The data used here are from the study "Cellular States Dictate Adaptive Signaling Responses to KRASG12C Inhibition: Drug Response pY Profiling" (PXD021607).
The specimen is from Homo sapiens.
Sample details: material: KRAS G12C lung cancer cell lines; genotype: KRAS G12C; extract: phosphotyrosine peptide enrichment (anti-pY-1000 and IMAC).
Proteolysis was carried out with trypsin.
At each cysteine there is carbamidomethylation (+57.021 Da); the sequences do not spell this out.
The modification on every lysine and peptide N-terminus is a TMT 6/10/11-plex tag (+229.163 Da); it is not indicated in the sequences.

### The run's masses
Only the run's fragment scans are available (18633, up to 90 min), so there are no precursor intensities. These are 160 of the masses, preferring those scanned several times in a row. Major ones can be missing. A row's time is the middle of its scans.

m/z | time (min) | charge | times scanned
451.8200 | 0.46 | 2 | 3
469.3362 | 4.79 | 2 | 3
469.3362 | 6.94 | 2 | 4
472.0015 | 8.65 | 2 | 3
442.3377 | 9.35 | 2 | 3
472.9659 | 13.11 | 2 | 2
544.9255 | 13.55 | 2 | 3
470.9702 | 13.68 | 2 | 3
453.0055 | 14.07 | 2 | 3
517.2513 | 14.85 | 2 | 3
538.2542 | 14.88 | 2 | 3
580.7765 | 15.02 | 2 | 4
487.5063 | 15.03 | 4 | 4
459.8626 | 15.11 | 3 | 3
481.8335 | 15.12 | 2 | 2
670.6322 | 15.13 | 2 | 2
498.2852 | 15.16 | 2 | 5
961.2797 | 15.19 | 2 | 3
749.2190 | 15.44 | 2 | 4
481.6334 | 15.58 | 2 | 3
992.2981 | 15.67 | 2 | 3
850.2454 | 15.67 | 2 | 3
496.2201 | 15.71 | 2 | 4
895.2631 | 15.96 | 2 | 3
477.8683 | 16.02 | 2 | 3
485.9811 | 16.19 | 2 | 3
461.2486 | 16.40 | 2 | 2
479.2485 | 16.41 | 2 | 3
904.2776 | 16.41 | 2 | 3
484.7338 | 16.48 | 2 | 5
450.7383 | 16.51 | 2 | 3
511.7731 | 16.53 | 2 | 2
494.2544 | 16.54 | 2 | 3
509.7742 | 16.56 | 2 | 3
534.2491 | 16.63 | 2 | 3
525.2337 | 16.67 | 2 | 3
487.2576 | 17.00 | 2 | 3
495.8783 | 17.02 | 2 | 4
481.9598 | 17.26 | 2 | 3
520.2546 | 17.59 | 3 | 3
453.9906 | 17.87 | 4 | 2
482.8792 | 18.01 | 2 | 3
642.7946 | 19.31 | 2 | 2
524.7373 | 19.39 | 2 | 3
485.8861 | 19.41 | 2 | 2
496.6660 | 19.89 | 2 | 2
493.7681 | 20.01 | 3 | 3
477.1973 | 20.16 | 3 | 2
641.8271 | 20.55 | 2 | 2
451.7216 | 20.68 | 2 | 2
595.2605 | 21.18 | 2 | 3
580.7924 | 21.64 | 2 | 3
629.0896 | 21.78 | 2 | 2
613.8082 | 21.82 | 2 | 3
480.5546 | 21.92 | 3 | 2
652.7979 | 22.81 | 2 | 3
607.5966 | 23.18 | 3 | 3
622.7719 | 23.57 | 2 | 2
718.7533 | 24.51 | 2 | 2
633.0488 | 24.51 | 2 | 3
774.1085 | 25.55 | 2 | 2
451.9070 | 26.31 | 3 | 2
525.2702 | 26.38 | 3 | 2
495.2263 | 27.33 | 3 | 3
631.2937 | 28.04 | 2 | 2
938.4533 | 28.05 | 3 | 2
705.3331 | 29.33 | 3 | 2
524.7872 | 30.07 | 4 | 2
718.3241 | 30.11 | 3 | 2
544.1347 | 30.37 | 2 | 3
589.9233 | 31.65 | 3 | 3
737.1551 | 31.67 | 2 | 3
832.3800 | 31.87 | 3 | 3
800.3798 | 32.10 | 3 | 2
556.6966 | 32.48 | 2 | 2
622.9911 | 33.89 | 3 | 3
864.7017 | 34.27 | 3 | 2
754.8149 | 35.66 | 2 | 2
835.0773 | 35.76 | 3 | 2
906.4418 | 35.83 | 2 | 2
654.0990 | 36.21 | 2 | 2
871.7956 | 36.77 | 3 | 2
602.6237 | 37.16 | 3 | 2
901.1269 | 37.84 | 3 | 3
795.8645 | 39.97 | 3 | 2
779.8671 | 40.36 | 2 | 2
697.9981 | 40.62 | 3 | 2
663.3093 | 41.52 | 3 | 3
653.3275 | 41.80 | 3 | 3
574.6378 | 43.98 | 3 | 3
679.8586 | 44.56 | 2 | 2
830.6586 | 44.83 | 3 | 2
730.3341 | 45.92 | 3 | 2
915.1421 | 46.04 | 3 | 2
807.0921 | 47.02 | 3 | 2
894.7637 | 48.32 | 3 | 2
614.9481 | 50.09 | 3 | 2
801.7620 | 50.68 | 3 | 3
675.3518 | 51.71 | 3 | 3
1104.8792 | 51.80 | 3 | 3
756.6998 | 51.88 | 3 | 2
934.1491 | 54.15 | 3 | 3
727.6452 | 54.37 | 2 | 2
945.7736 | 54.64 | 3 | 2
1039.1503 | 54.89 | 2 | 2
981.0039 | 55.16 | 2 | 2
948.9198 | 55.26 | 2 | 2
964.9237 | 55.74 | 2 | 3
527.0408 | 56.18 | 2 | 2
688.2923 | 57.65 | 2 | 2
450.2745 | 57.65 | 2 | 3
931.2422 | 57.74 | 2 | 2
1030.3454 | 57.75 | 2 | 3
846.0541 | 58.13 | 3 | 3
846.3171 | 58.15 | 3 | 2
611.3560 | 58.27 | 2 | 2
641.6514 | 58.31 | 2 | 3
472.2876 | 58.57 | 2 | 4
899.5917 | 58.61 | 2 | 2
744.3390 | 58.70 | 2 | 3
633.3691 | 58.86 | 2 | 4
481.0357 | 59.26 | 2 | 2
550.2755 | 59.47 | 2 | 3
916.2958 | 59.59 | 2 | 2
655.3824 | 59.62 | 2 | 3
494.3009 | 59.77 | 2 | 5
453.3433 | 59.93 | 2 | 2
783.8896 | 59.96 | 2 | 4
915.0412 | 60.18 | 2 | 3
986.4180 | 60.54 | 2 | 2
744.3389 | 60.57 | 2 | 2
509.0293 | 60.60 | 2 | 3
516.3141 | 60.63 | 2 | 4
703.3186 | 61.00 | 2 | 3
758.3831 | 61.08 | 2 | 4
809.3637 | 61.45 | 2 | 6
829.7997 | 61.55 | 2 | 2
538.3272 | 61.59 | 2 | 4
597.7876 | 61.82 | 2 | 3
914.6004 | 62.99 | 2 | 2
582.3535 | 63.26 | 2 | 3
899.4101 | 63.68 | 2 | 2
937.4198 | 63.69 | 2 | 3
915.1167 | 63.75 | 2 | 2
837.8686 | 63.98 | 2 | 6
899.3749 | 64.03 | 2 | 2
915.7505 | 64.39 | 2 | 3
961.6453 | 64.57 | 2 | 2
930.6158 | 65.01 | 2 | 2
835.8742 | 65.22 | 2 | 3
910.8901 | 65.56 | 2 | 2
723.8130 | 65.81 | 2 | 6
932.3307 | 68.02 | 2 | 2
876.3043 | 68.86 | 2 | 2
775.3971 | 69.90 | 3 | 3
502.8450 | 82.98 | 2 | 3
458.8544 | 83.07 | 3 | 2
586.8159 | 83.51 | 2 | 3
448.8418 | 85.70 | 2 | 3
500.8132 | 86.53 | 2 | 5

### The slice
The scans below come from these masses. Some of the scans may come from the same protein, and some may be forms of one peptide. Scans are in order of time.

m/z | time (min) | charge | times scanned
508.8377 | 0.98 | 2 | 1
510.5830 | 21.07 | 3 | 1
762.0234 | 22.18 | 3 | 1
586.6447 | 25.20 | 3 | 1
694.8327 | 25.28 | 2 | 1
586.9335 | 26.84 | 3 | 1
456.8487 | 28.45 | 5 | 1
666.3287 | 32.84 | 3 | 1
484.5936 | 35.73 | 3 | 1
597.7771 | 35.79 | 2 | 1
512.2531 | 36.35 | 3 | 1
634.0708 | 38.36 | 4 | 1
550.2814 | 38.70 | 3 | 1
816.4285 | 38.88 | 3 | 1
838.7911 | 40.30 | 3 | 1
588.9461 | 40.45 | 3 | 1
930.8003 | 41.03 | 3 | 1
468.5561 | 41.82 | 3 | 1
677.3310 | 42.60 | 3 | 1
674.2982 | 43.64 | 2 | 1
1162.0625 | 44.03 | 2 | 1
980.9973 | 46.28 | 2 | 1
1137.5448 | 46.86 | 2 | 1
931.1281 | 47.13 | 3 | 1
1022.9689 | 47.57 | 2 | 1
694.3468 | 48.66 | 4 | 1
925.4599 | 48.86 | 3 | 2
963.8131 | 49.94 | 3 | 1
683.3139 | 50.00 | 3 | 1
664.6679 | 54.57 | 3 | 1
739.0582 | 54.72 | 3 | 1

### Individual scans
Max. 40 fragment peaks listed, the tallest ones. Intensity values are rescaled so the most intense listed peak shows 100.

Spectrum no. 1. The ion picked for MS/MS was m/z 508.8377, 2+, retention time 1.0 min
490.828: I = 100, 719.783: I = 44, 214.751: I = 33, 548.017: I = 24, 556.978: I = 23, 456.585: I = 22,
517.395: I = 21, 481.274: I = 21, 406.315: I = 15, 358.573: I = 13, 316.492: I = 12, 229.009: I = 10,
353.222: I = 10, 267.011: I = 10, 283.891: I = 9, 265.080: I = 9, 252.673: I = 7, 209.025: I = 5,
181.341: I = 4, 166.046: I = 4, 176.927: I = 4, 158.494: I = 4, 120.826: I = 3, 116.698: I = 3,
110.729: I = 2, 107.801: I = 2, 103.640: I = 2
Call: no reliable match

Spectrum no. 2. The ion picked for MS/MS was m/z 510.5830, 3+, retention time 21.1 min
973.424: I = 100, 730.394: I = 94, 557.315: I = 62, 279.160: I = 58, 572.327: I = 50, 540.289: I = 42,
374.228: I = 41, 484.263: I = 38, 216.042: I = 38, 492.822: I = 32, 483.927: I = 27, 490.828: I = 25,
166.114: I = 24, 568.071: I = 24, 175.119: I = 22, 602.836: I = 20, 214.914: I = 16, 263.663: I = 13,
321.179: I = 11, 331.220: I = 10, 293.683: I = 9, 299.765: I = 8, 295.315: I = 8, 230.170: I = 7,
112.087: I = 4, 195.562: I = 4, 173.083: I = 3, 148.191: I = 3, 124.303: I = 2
Call: GSPTSAY[Phospho]PERR
How sure: 90%
Not ruled out: none found
Peak labels: immonium R-NH3 = 112.087, y2 2+ = 166.114, y1 = 175.119, immonium Y(ph) = 216.042, tag ion = 230.170, y4 2+ = 279.160, y2 = 331.220, b2 = 374.228, y4-NH3 = 540.289, y4 = 557.315, b4 = 572.327, b6 = 730.394, b7 = 973.424

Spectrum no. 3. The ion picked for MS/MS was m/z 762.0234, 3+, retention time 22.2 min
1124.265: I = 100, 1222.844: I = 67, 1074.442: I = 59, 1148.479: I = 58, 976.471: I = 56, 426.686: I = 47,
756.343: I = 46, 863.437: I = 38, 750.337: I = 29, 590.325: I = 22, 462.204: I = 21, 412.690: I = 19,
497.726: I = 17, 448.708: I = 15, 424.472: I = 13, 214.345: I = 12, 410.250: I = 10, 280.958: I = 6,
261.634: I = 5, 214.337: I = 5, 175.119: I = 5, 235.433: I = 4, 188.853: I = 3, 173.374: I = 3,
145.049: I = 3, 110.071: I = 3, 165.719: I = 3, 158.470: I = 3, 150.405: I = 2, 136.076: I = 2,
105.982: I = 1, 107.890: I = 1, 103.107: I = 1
Call: QY[Phospho]NHAAANQNSNATSNIR picked at isotope +1
How sure: 90%
Not ruled out: none found
Peak labels: immonium H = 110.071, immonium Y = 136.076, y1 = 175.119, b4 2+ = 426.686, b5 2+ = 462.204, b6 2+ = 497.726, y5 = 590.325, y9 = 976.471

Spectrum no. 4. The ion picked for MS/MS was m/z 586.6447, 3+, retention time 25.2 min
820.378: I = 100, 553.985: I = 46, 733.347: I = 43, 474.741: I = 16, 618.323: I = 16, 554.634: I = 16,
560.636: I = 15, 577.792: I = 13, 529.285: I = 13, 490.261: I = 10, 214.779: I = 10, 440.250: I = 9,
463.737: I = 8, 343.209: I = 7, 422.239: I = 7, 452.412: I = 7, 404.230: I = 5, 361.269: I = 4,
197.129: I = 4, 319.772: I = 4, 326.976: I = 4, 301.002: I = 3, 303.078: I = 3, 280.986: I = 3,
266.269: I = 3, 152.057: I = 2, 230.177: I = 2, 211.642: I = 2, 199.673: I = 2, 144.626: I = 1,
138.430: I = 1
Call: no peptide assigned

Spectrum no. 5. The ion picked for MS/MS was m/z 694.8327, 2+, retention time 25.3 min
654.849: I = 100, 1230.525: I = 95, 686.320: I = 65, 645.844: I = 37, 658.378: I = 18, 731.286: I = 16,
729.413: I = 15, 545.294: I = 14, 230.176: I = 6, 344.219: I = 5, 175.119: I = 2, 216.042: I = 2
Call: NSNIAQNY[Phospho]R
How sure: 99%
Not ruled out: none found
Peak labels: y1 = 175.119, immonium Y(ph) = 216.042, b1 = 344.219, b3 = 545.294, precursor-H3PO4 2+ = 645.844, b4 = 658.378, precursor-NH3 2+ = 686.320, b5 = 729.413, y5 = 731.286

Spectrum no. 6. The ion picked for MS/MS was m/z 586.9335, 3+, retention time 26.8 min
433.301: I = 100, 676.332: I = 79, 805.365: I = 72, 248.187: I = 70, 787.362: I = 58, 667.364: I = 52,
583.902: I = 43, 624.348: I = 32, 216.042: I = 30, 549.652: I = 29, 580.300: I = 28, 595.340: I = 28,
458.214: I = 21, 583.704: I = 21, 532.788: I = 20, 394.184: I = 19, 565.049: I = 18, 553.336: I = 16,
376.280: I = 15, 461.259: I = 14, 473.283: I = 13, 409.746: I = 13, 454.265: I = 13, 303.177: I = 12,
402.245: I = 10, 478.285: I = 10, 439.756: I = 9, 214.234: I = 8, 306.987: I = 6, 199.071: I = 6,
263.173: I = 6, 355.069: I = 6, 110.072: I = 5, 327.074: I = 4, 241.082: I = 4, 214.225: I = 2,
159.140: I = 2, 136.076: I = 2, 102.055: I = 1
Call: HSVTGY[Phospho]GDCAVGAR
How sure: 80%
Not ruled out: HSVT[Phospho]GYGDCAVGAR 10%
The fragments leave the site open.
Peak labels for the leading candidate: immonium H = 110.072, immonium Y = 136.076, immonium Y(ph) = 216.042, y3 = 303.177, y8-H2O 2+ = 394.184, y4 = 402.245, b2 = 454.265, y5 = 473.283, b3 = 553.336, y8-H2O = 787.362, y8 = 805.365

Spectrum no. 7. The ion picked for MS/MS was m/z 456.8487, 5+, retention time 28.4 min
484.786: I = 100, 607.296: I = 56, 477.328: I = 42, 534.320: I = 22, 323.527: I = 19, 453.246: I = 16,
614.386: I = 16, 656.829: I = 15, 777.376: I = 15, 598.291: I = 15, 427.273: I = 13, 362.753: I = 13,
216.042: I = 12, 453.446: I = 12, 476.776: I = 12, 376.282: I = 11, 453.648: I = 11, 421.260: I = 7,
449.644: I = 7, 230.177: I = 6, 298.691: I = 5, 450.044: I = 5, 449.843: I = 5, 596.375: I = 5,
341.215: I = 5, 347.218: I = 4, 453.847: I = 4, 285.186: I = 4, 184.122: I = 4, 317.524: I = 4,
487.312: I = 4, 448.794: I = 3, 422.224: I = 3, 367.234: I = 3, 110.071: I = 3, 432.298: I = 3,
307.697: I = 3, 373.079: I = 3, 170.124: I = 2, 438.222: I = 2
Call: HKEDVY[Phospho]ENLHTK
How sure: 99%
Not ruled out: none found
Peak labels: immonium H = 110.071, b1 2+ = 184.122, immonium Y(ph) = 216.042, b3 3+ = 285.186, y3-H2O 2+ = 298.691, y3 2+ = 307.697, b4 3+ = 323.527, b2 2+ = 362.753, b1 = 367.234, y1 = 376.282, y5 2+ = 421.260, b3 2+ = 427.273, y8 3+ = 438.222, precursor-H2O 5+ = 453.246, precursor-NH3 5+ = 453.446, precursor-NH3 5+ 13C = 453.648, precursor-NH3 5+ 13C2 = 453.847, y6-H2O 2+ = 476.776, y2 = 477.328, b4 2+ = 484.786, int(KE) = 487.312, b5 2+ = 534.320, y3-H2O = 596.375, y7-H2O 2+ = 598.291, y7 2+ = 607.296, y3 = 614.386, y8 2+ = 656.829, b8 2+ = 777.376

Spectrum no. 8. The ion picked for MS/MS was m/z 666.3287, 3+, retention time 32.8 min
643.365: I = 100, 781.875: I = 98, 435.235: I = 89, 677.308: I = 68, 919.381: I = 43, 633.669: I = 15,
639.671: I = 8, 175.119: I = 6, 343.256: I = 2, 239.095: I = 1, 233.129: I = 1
Call: LGQDPY[Phospho]RLGHDPYR picked at isotope +1
How sure: 90%
Not ruled out: none found
Peak labels: y1 = 175.119, b1 = 343.256, y3 = 435.235, b4 = 643.365, y10 2+ = 677.308

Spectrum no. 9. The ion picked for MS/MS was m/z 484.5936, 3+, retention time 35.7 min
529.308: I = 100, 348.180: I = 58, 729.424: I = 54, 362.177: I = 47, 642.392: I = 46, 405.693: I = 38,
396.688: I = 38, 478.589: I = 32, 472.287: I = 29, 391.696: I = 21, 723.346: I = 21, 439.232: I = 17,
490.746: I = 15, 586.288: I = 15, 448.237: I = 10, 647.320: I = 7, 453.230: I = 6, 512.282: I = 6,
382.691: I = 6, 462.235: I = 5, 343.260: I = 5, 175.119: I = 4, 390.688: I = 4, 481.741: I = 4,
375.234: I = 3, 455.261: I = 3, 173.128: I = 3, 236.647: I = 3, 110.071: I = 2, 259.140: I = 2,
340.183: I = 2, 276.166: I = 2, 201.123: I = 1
Call: LY[Phospho]HSLGPVTR
How sure: 99%
Not ruled out: none found
Peak labels: immonium H = 110.071, int(SL-CO) = 173.128, y1 = 175.119, int(SL) = 201.123, y4 2+ = 236.647, y2-NH3 = 259.140, y2 = 276.166, b3 2+ = 362.177, y3 = 375.234, b4-H2O 2+ = 396.688, b4 2+ = 405.693, b5-H2O 2+ = 453.230, y4-NH3 = 455.261, b5 2+ = 462.235, y4 = 472.287, precursor-H2O 3+ = 478.589, b6-H2O 2+ = 481.741, b6 2+ = 490.746, y5-NH3 = 512.282, y5 = 529.308, b2 = 586.288, y6 = 642.392, b3 = 723.346, y7 = 729.424

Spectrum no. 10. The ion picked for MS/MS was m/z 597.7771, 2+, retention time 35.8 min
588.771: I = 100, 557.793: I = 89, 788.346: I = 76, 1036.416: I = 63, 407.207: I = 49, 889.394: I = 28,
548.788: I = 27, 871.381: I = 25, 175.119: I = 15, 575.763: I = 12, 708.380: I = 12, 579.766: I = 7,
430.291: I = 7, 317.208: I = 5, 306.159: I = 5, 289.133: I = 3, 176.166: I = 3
Call: SIY[Phospho]DTMR
How sure: 99%
Not ruled out: none found
Peak labels: y1 = 175.119, y2-NH3 = 289.133, y2 = 306.159, b1 = 317.208, y3 = 407.207, b2 = 430.291, precursor-H3PO4 2+ = 548.788, precursor-H2O 2+ = 588.771, b4 = 788.346, b5-H2O = 871.381, b5 = 889.394

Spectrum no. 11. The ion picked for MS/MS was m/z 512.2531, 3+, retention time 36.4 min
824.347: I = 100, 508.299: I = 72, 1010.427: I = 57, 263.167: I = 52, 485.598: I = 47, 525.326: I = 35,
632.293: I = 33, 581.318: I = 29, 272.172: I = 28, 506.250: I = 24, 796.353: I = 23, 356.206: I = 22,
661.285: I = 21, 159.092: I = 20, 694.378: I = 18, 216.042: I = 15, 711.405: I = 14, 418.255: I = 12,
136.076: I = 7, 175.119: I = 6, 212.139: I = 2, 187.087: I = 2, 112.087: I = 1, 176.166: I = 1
Call: STY[Phospho]YWPRPR
How sure: 50%
Not ruled out: STYY[Phospho]WPRPR 45%
The fragments leave the site open.
Peak labels for the leading candidate: immonium R-NH3 = 112.087, immonium Y = 136.076, immonium W = 159.092, y1 = 175.119, immonium Y(ph) = 216.042, y4 2+ = 263.167, y2 = 272.172, y5 2+ = 356.206, precursor-H2O 3+ = 506.250, y4-NH3 = 508.299, y4 = 525.326, b7 2+ = 632.293, b3 = 661.285, y5-NH3 = 694.378, y5 = 711.405, a4 = 796.353, b4 = 824.347, b5 = 1010.427

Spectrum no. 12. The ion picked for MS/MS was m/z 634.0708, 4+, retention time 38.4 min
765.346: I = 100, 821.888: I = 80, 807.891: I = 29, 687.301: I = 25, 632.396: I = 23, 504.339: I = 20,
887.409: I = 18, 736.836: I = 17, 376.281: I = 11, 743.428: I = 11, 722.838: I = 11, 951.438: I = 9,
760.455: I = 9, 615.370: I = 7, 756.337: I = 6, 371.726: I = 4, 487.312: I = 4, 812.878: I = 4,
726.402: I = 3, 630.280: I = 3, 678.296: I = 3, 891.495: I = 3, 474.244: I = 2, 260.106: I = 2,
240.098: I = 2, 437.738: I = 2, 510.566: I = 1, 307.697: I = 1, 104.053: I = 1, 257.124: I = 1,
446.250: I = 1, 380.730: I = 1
Call: EDSARVY[Phospho]ENVGLMQQQK
How sure: 99%
Not ruled out: none found
Peak labels: immonium M = 104.053, int(QQ) = 257.124, int(MQ) = 260.106, y1 = 376.281, y4 2+ = 380.730, y5-NH3 2+ = 437.738, y5 2+ = 446.250, b2 = 474.244, y2-NH3 = 487.312, y2 = 504.339, y3-NH3 = 615.370, b8 2+ = 630.280, y3 = 632.396, b9-H2O 2+ = 678.296, b9 2+ = 687.301, b10 2+ = 736.836, y4-NH3 = 743.428, b11-H2O 2+ = 756.337, y4 = 760.455, b11 2+ = 765.346, b12-H2O 2+ = 812.878, b12 2+ = 821.888, b13 2+ = 887.409, y5 = 891.495, b14 2+ = 951.438

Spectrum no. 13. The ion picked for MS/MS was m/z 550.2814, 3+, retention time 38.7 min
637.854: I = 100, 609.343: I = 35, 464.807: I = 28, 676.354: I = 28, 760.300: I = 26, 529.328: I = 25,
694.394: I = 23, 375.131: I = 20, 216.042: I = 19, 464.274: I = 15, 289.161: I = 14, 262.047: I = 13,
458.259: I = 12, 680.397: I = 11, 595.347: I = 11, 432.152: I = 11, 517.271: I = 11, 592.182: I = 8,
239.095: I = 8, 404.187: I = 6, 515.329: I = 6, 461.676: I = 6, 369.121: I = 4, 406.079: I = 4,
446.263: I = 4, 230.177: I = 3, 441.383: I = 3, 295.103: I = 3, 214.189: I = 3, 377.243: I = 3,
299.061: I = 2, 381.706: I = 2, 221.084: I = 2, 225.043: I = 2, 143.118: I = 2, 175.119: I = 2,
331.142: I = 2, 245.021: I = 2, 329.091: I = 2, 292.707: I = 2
Call: NNLKECGLY[Phospho]
How sure: 95%
Not ruled out: none found
Peak labels: immonium Y(ph) = 216.042, y1 = 262.047, int(CGL) = 331.142, y2 = 375.131, y3 = 432.152, b2 = 458.259, b4 2+ = 464.807, b5 2+ = 529.328, y4 = 592.182, b6 2+ = 609.343, b7 2+ = 637.854, b8 2+ = 694.394

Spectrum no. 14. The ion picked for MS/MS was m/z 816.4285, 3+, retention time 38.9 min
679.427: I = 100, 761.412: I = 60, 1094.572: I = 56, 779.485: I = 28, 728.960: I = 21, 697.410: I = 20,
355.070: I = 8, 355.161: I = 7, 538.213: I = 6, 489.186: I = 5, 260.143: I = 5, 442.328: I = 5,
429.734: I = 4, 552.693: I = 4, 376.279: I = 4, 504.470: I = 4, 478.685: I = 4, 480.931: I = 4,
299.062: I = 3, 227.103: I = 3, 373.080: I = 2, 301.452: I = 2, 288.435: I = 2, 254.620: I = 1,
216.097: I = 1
Call: N[Deamidated]FGGRLQGEVAYYAPCGK picked at isotope +1
How sure: 25%
Not ruled out: NFGGRLQ[Deamidated]GEVAYYAPCGK picked at isotope +1 5%
Peak labels for the leading candidate: y1 = 376.279, b6-NH3 2+ = 429.734, y5 = 761.412

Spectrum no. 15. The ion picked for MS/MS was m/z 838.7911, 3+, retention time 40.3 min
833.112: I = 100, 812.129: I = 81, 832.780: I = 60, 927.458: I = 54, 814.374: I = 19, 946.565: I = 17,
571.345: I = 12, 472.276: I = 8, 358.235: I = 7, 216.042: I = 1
Call: QNVY[Phospho]IPGSNATLTNAAGKR picked at isotope +1
How sure: 85%
Not ruled out: none found
Peak labels: immonium Y(ph) = 216.042, b1 = 358.235, b2 = 472.276, b3 = 571.345, b4 = 814.374, precursor-NH3 3+ = 832.780, precursor-NH3 3+ 13C = 833.112, b5 = 927.458, y7 = 946.565

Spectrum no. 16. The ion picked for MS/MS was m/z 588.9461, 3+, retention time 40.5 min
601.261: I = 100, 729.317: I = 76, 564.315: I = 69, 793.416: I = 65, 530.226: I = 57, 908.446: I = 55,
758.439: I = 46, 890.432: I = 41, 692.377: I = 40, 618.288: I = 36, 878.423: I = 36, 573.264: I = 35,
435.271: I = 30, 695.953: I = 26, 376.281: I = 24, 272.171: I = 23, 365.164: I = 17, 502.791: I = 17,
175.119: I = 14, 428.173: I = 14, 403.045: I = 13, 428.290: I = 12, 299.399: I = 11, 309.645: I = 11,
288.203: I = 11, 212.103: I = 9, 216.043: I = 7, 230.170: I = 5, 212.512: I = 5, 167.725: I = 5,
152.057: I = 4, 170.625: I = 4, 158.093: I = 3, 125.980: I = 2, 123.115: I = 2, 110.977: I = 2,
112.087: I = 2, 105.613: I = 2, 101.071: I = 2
Call: GY[Phospho]AQQDTQEFLR
How sure: 99%
Not ruled out: none found
Peak labels: immonium Q = 101.071, immonium R-NH3 = 112.087, y1-NH3 = 158.093, y1 = 175.119, immonium Y(ph) = 216.043, tag ion = 230.170, y2 = 288.203, y3 = 435.271, b2 = 530.226, y4 = 564.315, a3 = 573.264, b3 = 601.261, y5 = 692.377, b4 = 729.317, y6 = 793.416, y7-H2O = 890.432, y7 = 908.446

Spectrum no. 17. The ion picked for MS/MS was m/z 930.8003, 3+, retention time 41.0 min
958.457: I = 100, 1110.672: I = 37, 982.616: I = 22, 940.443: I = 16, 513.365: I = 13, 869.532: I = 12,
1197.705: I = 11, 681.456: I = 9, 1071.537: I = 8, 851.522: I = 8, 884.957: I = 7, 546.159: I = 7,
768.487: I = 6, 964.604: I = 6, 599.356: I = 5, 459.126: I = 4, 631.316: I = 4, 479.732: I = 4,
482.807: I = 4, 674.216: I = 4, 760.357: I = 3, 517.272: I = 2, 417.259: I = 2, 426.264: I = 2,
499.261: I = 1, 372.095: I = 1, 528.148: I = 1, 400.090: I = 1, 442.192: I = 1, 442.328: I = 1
Call: VLAPASTLQSSY[Phospho]QIPTENSM[Oxidation]TAR
How sure: 40%
Not ruled out: VLAPASTLQSSYQIPTENS[Phospho]M[Oxidation]TAR 15%; VLAPASTLQSSYQIPTENSM[Oxidation]T[Phospho]AR 15%; VLAPASTLQSSYQIPT[Phospho]ENSM[Oxidation]TAR 15%
The fragments leave the site open.
Peak labels for the leading candidate: int(Y[Phospho]Q) = 372.095, int(PTEN) = 442.192, b2 = 442.328, int(SY[Phospho]Q) = 459.126, b3 = 513.365, y5-CH4SO = 517.272, int(QSSY[Phospho]) = 546.159, y6-CH4SO = 631.316, b5 = 681.456, y7-CH4SO = 760.357, b6 = 768.487, b7-H2O = 851.522, b7 = 869.532, b8-H2O = 964.604, b8 = 982.616, b9 = 1110.672, b10 = 1197.705

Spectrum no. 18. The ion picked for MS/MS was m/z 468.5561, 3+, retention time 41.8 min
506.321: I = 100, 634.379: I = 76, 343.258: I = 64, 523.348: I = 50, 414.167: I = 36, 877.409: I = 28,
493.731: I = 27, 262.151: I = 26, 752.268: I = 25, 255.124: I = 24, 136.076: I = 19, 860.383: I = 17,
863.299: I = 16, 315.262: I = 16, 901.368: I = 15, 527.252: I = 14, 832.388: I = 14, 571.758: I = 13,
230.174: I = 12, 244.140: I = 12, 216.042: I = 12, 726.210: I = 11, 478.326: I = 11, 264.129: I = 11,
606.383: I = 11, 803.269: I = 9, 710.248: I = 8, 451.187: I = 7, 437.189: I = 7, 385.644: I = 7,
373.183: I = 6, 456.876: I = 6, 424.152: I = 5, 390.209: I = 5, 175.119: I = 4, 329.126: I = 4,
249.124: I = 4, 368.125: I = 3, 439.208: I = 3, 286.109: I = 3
Call: no peptide assigned

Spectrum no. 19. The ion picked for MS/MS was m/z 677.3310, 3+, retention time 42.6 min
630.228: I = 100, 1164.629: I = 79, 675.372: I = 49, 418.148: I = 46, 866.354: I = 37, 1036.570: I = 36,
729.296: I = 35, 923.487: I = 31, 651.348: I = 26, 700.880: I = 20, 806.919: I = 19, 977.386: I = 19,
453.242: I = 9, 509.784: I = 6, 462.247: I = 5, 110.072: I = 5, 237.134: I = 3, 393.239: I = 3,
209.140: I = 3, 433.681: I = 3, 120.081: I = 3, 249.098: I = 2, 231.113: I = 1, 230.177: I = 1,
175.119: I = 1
Call: YGPQFTLQHVPDY[Phospho]R
How sure: 99%
Not ruled out: none found
Peak labels: immonium H = 110.072, immonium F = 120.081, y1 = 175.119, int(HV-CO) = 209.140, int(HV) = 237.134, b1 = 393.239, y2 = 418.148, y6 2+ = 433.681, int(QHVP) = 462.247, y4 = 630.228, b9 2+ = 651.348, b4 = 675.372, b10 2+ = 700.880, y5 = 729.296, b12 2+ = 806.919, y6 = 866.354, b6 = 923.487, y7-NH3 = 977.386, b7 = 1036.570, b8 = 1164.629

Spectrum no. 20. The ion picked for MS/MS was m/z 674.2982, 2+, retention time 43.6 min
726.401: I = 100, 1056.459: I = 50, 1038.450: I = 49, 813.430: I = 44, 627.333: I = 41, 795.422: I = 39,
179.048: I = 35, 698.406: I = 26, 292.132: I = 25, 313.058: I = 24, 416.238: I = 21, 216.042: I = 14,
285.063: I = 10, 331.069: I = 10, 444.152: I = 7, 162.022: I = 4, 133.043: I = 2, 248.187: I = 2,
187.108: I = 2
Call: GEPNVSY[Phospho]IC
How sure: 99%
Not ruled out: none found
Peak labels: immonium C(cam) = 133.043, y1 = 179.048, int(VS) = 187.108, immonium Y(ph) = 216.042, y2 = 292.132, int(SY[Phospho]-H2O) = 313.058, int(SY[Phospho]) = 331.069, b2 = 416.238, int(SY[Phospho]I) = 444.152, b4 = 627.333, a5 = 698.406, b5 = 726.401, b6-H2O = 795.422, b6 = 813.430, b7-H2O = 1038.450, b7 = 1056.459

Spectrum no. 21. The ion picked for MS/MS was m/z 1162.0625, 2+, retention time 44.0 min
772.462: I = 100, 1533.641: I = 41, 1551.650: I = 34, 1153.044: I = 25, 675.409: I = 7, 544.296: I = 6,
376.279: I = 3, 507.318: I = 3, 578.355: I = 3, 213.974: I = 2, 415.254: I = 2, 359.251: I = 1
Call: GQESEY[Phospho]GNITYPPAMK
How sure: 50%
Not ruled out: GQESEYGNITY[Phospho]PPAMK 40%
The fragments leave the site open.
Peak labels for the leading candidate: y1-NH3 = 359.251, y1 = 376.279, b2 = 415.254, y2 = 507.318, b3 = 544.296, y3 = 578.355, y4 = 675.409, y5 = 772.462, b11-H2O = 1533.641, b11 = 1551.650

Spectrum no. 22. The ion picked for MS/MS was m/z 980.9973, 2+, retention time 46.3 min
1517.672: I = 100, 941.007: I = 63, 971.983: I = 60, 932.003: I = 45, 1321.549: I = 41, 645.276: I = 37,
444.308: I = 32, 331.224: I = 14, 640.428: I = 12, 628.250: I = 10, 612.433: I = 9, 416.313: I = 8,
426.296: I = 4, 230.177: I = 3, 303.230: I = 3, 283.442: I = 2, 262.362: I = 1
Call: TLPVAQAYQDNLY[Phospho]R
How sure: 90%
Not ruled out: none found
Peak labels: b1 = 331.224, a2 = 416.313, b2-H2O = 426.296, b2 = 444.308, a4 = 612.433, y4-NH3 = 628.250, b4 = 640.428, y4 = 645.276, precursor-H3PO4 2+ = 932.003, precursor-H2O 2+ = 971.983, y10 = 1321.549, y12 = 1517.672

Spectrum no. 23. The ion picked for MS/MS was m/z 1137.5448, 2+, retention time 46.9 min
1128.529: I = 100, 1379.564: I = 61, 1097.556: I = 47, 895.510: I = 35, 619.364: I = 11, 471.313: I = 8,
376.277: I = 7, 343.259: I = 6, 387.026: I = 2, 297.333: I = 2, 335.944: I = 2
Call: IQNTGDY[Phospho]YDLYGGEK
How sure: 55%
Not ruled out: IQNTGDYY[Phospho]DLYGGEK 35%
The fragments leave the site open.
Peak labels for the leading candidate: b1 = 343.259, y1 = 376.277, b2 = 471.313, y4 = 619.364, y6 = 895.510, precursor-H2O 2+ = 1128.529, b9 = 1379.564

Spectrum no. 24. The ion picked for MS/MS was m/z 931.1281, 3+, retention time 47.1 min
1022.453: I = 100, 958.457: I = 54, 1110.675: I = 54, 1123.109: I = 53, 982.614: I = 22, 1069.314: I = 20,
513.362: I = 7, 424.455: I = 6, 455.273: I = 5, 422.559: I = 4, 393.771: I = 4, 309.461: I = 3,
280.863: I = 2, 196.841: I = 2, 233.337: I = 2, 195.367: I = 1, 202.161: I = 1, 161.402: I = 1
Call: VLAPASTLQSSY[Phospho]QIPTENSM[Oxidation]TAR picked at isotope +1
How sure: 55%
Not ruled out: none found
Peak labels: b3 = 513.362, y9-CH4SO = 958.457, b8 = 982.614, y9 = 1022.453, b9 = 1110.675

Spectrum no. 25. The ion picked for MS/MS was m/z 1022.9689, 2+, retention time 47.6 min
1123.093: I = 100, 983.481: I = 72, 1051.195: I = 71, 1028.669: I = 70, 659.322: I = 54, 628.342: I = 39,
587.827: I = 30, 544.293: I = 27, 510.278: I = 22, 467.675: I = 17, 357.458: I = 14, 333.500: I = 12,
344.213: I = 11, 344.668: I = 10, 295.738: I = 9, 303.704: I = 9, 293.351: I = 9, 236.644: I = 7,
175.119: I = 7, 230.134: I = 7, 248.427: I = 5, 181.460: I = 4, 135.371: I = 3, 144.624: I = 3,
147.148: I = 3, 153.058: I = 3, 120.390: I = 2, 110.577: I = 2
Call: NAEDCLY[Phospho]ELPENIR
How sure: 90%
Not ruled out: none found
Peak labels: y1 = 175.119, b1 = 344.213, b3 = 544.293, y5 = 628.342, b4 = 659.322

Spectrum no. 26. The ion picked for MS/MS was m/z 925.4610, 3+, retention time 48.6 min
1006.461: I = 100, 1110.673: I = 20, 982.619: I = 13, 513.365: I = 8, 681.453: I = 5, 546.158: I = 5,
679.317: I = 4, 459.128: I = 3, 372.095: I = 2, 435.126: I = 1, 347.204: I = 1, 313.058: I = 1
Call: VLAPASTLQSSY[Phospho]QIPTENSMTAR
How sure: 70%
Not ruled out: VLAPASTLQSS[Phospho]YQIPTENSMTAR 10%; VLAPASTLQS[Phospho]SYQIPTENSMTAR 5%
The fragments leave the site open.
Peak labels for the leading candidate: y3 = 347.204, int(Y[Phospho]Q) = 372.095, int(SY[Phospho]Q) = 459.128, b3 = 513.365, int(QSSY[Phospho]) = 546.158, y6 = 679.317, b5 = 681.453, b8 = 982.619, y9 = 1006.461, b9 = 1110.673

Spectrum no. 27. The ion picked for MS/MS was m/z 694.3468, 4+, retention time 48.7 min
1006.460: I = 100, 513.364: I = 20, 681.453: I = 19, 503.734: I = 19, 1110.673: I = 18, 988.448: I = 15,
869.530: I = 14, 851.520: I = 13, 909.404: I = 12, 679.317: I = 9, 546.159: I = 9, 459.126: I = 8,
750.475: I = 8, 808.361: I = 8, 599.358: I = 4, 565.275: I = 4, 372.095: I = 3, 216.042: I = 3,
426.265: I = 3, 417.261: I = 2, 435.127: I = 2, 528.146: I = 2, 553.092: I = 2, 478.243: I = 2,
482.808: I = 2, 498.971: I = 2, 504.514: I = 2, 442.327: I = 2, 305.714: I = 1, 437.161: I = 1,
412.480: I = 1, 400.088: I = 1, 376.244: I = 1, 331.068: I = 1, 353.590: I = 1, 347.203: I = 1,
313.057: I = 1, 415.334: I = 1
Call: VLAPASTLQSSY[Phospho]QIPTENSMTAR
How sure: 75%
Not ruled out: VLAPASTLQSS[Phospho]YQIPTENSMTAR 20%
The fragments leave the site open.
Peak labels for the leading candidate: immonium Y(ph) = 216.042, int(SY[Phospho]-H2O) = 313.057, int(SY[Phospho]) = 331.068, y3 = 347.203, int(Y[Phospho]Q) = 372.095, b2 = 442.327, int(SY[Phospho]Q) = 459.126, y4 = 478.243, y9 2+ = 503.734, b3 = 513.364, int(QSSY[Phospho]) = 546.159, y5 = 565.275, y6 = 679.317, b5 = 681.453, b6-H2O = 750.475, y7 = 808.361, b7-H2O = 851.520, b7 = 869.530, y8 = 909.404, y9-H2O = 988.448, y9 = 1006.460, b9 = 1110.673

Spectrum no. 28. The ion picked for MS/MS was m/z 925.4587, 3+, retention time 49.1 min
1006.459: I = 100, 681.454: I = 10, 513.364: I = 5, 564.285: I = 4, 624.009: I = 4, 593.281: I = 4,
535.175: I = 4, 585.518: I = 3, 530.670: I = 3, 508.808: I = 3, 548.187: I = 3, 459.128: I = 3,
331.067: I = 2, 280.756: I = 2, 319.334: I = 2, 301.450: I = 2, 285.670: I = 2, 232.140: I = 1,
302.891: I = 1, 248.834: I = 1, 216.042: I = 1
Call: VLAPASTLQSSY[Phospho]QIPTENSMTAR
How sure: 40%
Not ruled out: VLAPAS[Phospho]TLQSSYQIPTENSMTAR 5%
The fragments leave the site open.
Peak labels for the leading candidate: immonium Y(ph) = 216.042, int(SY[Phospho]) = 331.067, int(SY[Phospho]Q) = 459.128, b3 = 513.364, b5 = 681.454, y9 = 1006.459

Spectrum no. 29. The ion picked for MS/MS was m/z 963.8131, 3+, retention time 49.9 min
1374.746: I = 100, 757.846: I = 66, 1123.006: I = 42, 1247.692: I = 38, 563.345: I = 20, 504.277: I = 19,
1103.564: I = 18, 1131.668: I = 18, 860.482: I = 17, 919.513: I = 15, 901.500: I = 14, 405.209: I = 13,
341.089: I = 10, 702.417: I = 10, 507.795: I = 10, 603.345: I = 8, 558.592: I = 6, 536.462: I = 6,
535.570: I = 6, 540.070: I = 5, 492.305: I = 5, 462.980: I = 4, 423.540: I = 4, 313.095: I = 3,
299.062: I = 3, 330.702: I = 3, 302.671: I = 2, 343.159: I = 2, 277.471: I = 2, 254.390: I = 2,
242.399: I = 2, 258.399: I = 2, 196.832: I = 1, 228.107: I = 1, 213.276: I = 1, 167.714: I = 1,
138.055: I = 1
Call: VYAPASTLVDQPY[Phospho]ANEGTVVVTER picked at isotope +1
How sure: 80%
Not ruled out: VYAPASTLVDQ[Deamidated]PY[Phospho]ANEGTVVVTER 10%
Either deamidation, or the instrument picked a heavier isotope.
Peak labels for the leading candidate: int(PY[Phospho]-CO) = 313.095, int(PY[Phospho]) = 341.089, int(VDQ) = 343.159, y3 = 405.209, b2 = 492.305, y4 = 504.277, b3 = 563.345, y5 = 603.345, y6 = 702.417, y13 2+ = 757.846, y8 = 860.482, b7-H2O = 901.500, b7 = 919.513, y10 = 1103.564, b9 = 1131.668, b11 = 1374.746

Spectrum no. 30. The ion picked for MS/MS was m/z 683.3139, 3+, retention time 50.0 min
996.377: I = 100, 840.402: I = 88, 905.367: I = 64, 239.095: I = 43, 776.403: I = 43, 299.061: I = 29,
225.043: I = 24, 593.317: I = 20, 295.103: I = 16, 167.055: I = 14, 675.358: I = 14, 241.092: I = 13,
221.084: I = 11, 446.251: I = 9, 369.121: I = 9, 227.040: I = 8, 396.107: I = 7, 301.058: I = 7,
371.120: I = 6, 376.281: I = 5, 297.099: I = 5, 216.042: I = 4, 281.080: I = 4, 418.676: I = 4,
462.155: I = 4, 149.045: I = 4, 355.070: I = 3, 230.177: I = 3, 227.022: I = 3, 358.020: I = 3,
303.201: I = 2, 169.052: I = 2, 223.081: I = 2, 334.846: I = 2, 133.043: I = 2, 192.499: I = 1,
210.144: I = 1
Call: TDFY[Phospho]CLVSKDDM[Oxidation]
How sure: 98%
Not ruled out: none found
Peak labels: immonium C(cam) = 133.043, immonium Y(ph) = 216.042, y2 = 281.080, y3 = 396.107, b2 = 446.251, b3 = 593.317, int(SKDD) = 675.358, y5-CH4SO = 776.403, y5 = 840.402, b5 = 996.377

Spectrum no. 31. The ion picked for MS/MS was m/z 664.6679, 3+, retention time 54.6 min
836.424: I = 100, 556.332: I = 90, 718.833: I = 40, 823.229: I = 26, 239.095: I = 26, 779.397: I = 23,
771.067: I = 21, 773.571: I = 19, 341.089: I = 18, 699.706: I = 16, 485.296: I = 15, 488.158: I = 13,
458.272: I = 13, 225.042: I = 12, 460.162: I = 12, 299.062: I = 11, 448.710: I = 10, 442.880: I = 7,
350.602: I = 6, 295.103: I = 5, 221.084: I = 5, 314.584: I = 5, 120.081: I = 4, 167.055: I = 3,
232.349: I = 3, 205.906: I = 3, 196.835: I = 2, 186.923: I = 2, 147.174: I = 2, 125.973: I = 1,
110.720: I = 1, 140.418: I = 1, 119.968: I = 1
Call: SPAAPY[Phospho]FLGSSFSPVR
How sure: 90%
Not ruled out: none found
Peak labels: immonium F = 120.081, int(PY[Phospho]) = 341.089, y4 = 458.272, b3 = 485.296, int(PY[Phospho]F) = 488.158, b4 = 556.332, y12 2+ = 718.833, y7 = 779.397, y8 = 836.424

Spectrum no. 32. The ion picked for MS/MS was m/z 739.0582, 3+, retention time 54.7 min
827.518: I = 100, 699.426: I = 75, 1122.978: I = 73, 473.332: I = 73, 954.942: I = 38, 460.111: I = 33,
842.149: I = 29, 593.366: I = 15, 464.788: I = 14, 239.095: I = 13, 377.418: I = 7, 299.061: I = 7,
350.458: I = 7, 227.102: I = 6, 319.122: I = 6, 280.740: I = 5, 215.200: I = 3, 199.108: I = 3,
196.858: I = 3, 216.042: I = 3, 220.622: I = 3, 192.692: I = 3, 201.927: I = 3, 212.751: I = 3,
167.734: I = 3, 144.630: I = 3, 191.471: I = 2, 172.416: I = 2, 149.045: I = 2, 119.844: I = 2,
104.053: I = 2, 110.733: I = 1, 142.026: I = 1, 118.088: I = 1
Call: GINTLVTY[Phospho]DMVPEPK
How sure: 60%
Not ruled out: none found
Peak labels: immonium M = 104.053, int(PE-CO) = 199.108, immonium Y(ph) = 216.042, int(PE) = 227.102, int(TY[Phospho]D) = 460.111, y2 = 473.332, y4 = 699.426, b6 = 827.518

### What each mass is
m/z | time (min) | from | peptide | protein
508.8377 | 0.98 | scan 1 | unassigned | -
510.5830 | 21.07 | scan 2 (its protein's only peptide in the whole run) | GSPTSAY[Phospho]PERR | FAM83H (rests on one peptide)
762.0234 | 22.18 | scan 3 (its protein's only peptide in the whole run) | QY[Phospho]NHAAANQNSNATSNIR picked at isotope +1 | USP6NL (rests on one peptide)
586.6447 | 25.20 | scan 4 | unassigned | -
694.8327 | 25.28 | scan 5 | NSNIAQNY[Phospho]R | MTSS2
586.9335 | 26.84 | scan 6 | HSVTGY[Phospho]GDCAVGAR (site uncertain) | AJUBA
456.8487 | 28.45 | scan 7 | HKEDVY[Phospho]ENLHTK | PTPN6
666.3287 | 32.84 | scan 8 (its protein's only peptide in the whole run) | LGQDPY[Phospho]RLGHDPYR picked at isotope +1 | SON (rests on one peptide)
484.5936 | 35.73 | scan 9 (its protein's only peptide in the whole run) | LY[Phospho]HSLGPVTR | RALGPS2 (rests on one peptide)
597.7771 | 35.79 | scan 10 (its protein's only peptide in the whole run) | SIY[Phospho]DTMR | MACF1 (rests on one peptide)
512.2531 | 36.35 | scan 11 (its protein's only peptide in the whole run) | STY[Phospho]YWPRPR (site uncertain) | GAGE12G (or a close relative) (rests on one peptide)
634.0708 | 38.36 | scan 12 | EDSARVY[Phospho]ENVGLMQQQK | PTPN11
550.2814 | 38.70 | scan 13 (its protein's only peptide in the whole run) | NNLKECGLY[Phospho] | GNAI3 (rests on one peptide)
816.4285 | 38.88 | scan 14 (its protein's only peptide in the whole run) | N[Deamidated]FGGRLQGEVAYYAPCGK picked at isotope +1 (only a guess) | BAZ2B, if the peptide is right (rests on one peptide)
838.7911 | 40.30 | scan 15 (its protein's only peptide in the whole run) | QNVY[Phospho]IPGSNATLTNAAGKR picked at isotope +1 | PCDHGA8 (or a close relative) (rests on one peptide)
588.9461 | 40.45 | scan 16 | GY[Phospho]AQQDTQEFLR | USP20
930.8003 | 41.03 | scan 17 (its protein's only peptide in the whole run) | VLAPASTLQSSY[Phospho]QIPTENSM[Oxidation]TAR (site uncertain) | DSG2 (rests on one peptide)
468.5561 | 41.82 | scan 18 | unassigned | -
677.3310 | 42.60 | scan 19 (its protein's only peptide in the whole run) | YGPQFTLQHVPDY[Phospho]R | PCDHGA8 (or a close relative) (rests on one peptide)
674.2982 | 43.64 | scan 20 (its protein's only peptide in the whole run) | GEPNVSY[Phospho]IC | GSK3B (or a close relative) (rests on one peptide)
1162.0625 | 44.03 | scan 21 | GQESEY[Phospho]GNITYPPAMK (site uncertain) | PTPN6
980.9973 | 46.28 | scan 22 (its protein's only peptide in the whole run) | TLPVAQAYQDNLY[Phospho]R | TANC2 (rests on one peptide)
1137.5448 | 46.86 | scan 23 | IQNTGDY[Phospho]YDLYGGEK (site uncertain) | PTPN11
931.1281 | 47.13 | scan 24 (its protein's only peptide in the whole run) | VLAPASTLQSSY[Phospho]QIPTENSM[Oxidation]TAR picked at isotope +1 (uncertain) | DSG2, if the peptide is right (rests on one peptide)
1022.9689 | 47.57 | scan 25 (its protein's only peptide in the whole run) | NAEDCLY[Phospho]ELPENIR | C9orf78 (rests on one peptide)
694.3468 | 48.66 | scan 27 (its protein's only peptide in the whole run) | VLAPASTLQSSY[Phospho]QIPTENSMTAR (site uncertain) | DSG2 (rests on one peptide)
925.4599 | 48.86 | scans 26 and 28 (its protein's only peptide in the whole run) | VLAPASTLQSSY[Phospho]QIPTENSMTAR (site uncertain) | DSG2 (rests on one peptide)
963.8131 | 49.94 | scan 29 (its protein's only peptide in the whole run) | VYAPASTLVDQPY[Phospho]ANEGTVVVTER picked at isotope +1 (uncertain) | DSG2 (rests on one peptide)
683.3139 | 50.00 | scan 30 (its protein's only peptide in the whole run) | TDFY[Phospho]CLVSKDDM[Oxidation] | SIGIRR (rests on one peptide)
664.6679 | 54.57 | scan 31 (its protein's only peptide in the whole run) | SPAAPY[Phospho]FLGSSFSPVR | WEE1 (rests on one peptide)
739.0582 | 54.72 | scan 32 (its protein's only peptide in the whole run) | GINTLVTY[Phospho]DMVPEPK (uncertain) | COX5A, if the peptide is right (rests on one peptide)

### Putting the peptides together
- Scans 7 and 21: 2 peptides of Tyrosine-protein phosphatase non-receptor type 6 (PTPN6, P29350). These scans cover residues 531-546 and 559-570 of its 595 residues.
- Scans 12 and 23: 2 peptides of Tyrosine-protein phosphatase non-receptor type 11 (PTPN11, Q06124). These scans cover residues 56-70 and 574-590 of its 593 residues.
- Scans 15 and 19: 2 peptides of Protocadherin gamma-A8 (PCDHGA8, Q9Y5G5). These scans cover residues 879-911 of its 932 residues. Each could also come from a close relative.
- Scans 17, 26, 27 and 29: 2 peptides of Desmoglein-2 (DSG2, Q14126). These scans cover residues 967-990 and 1050-1072 of its 1118 residues. Scans 24 and 28 may belong here too.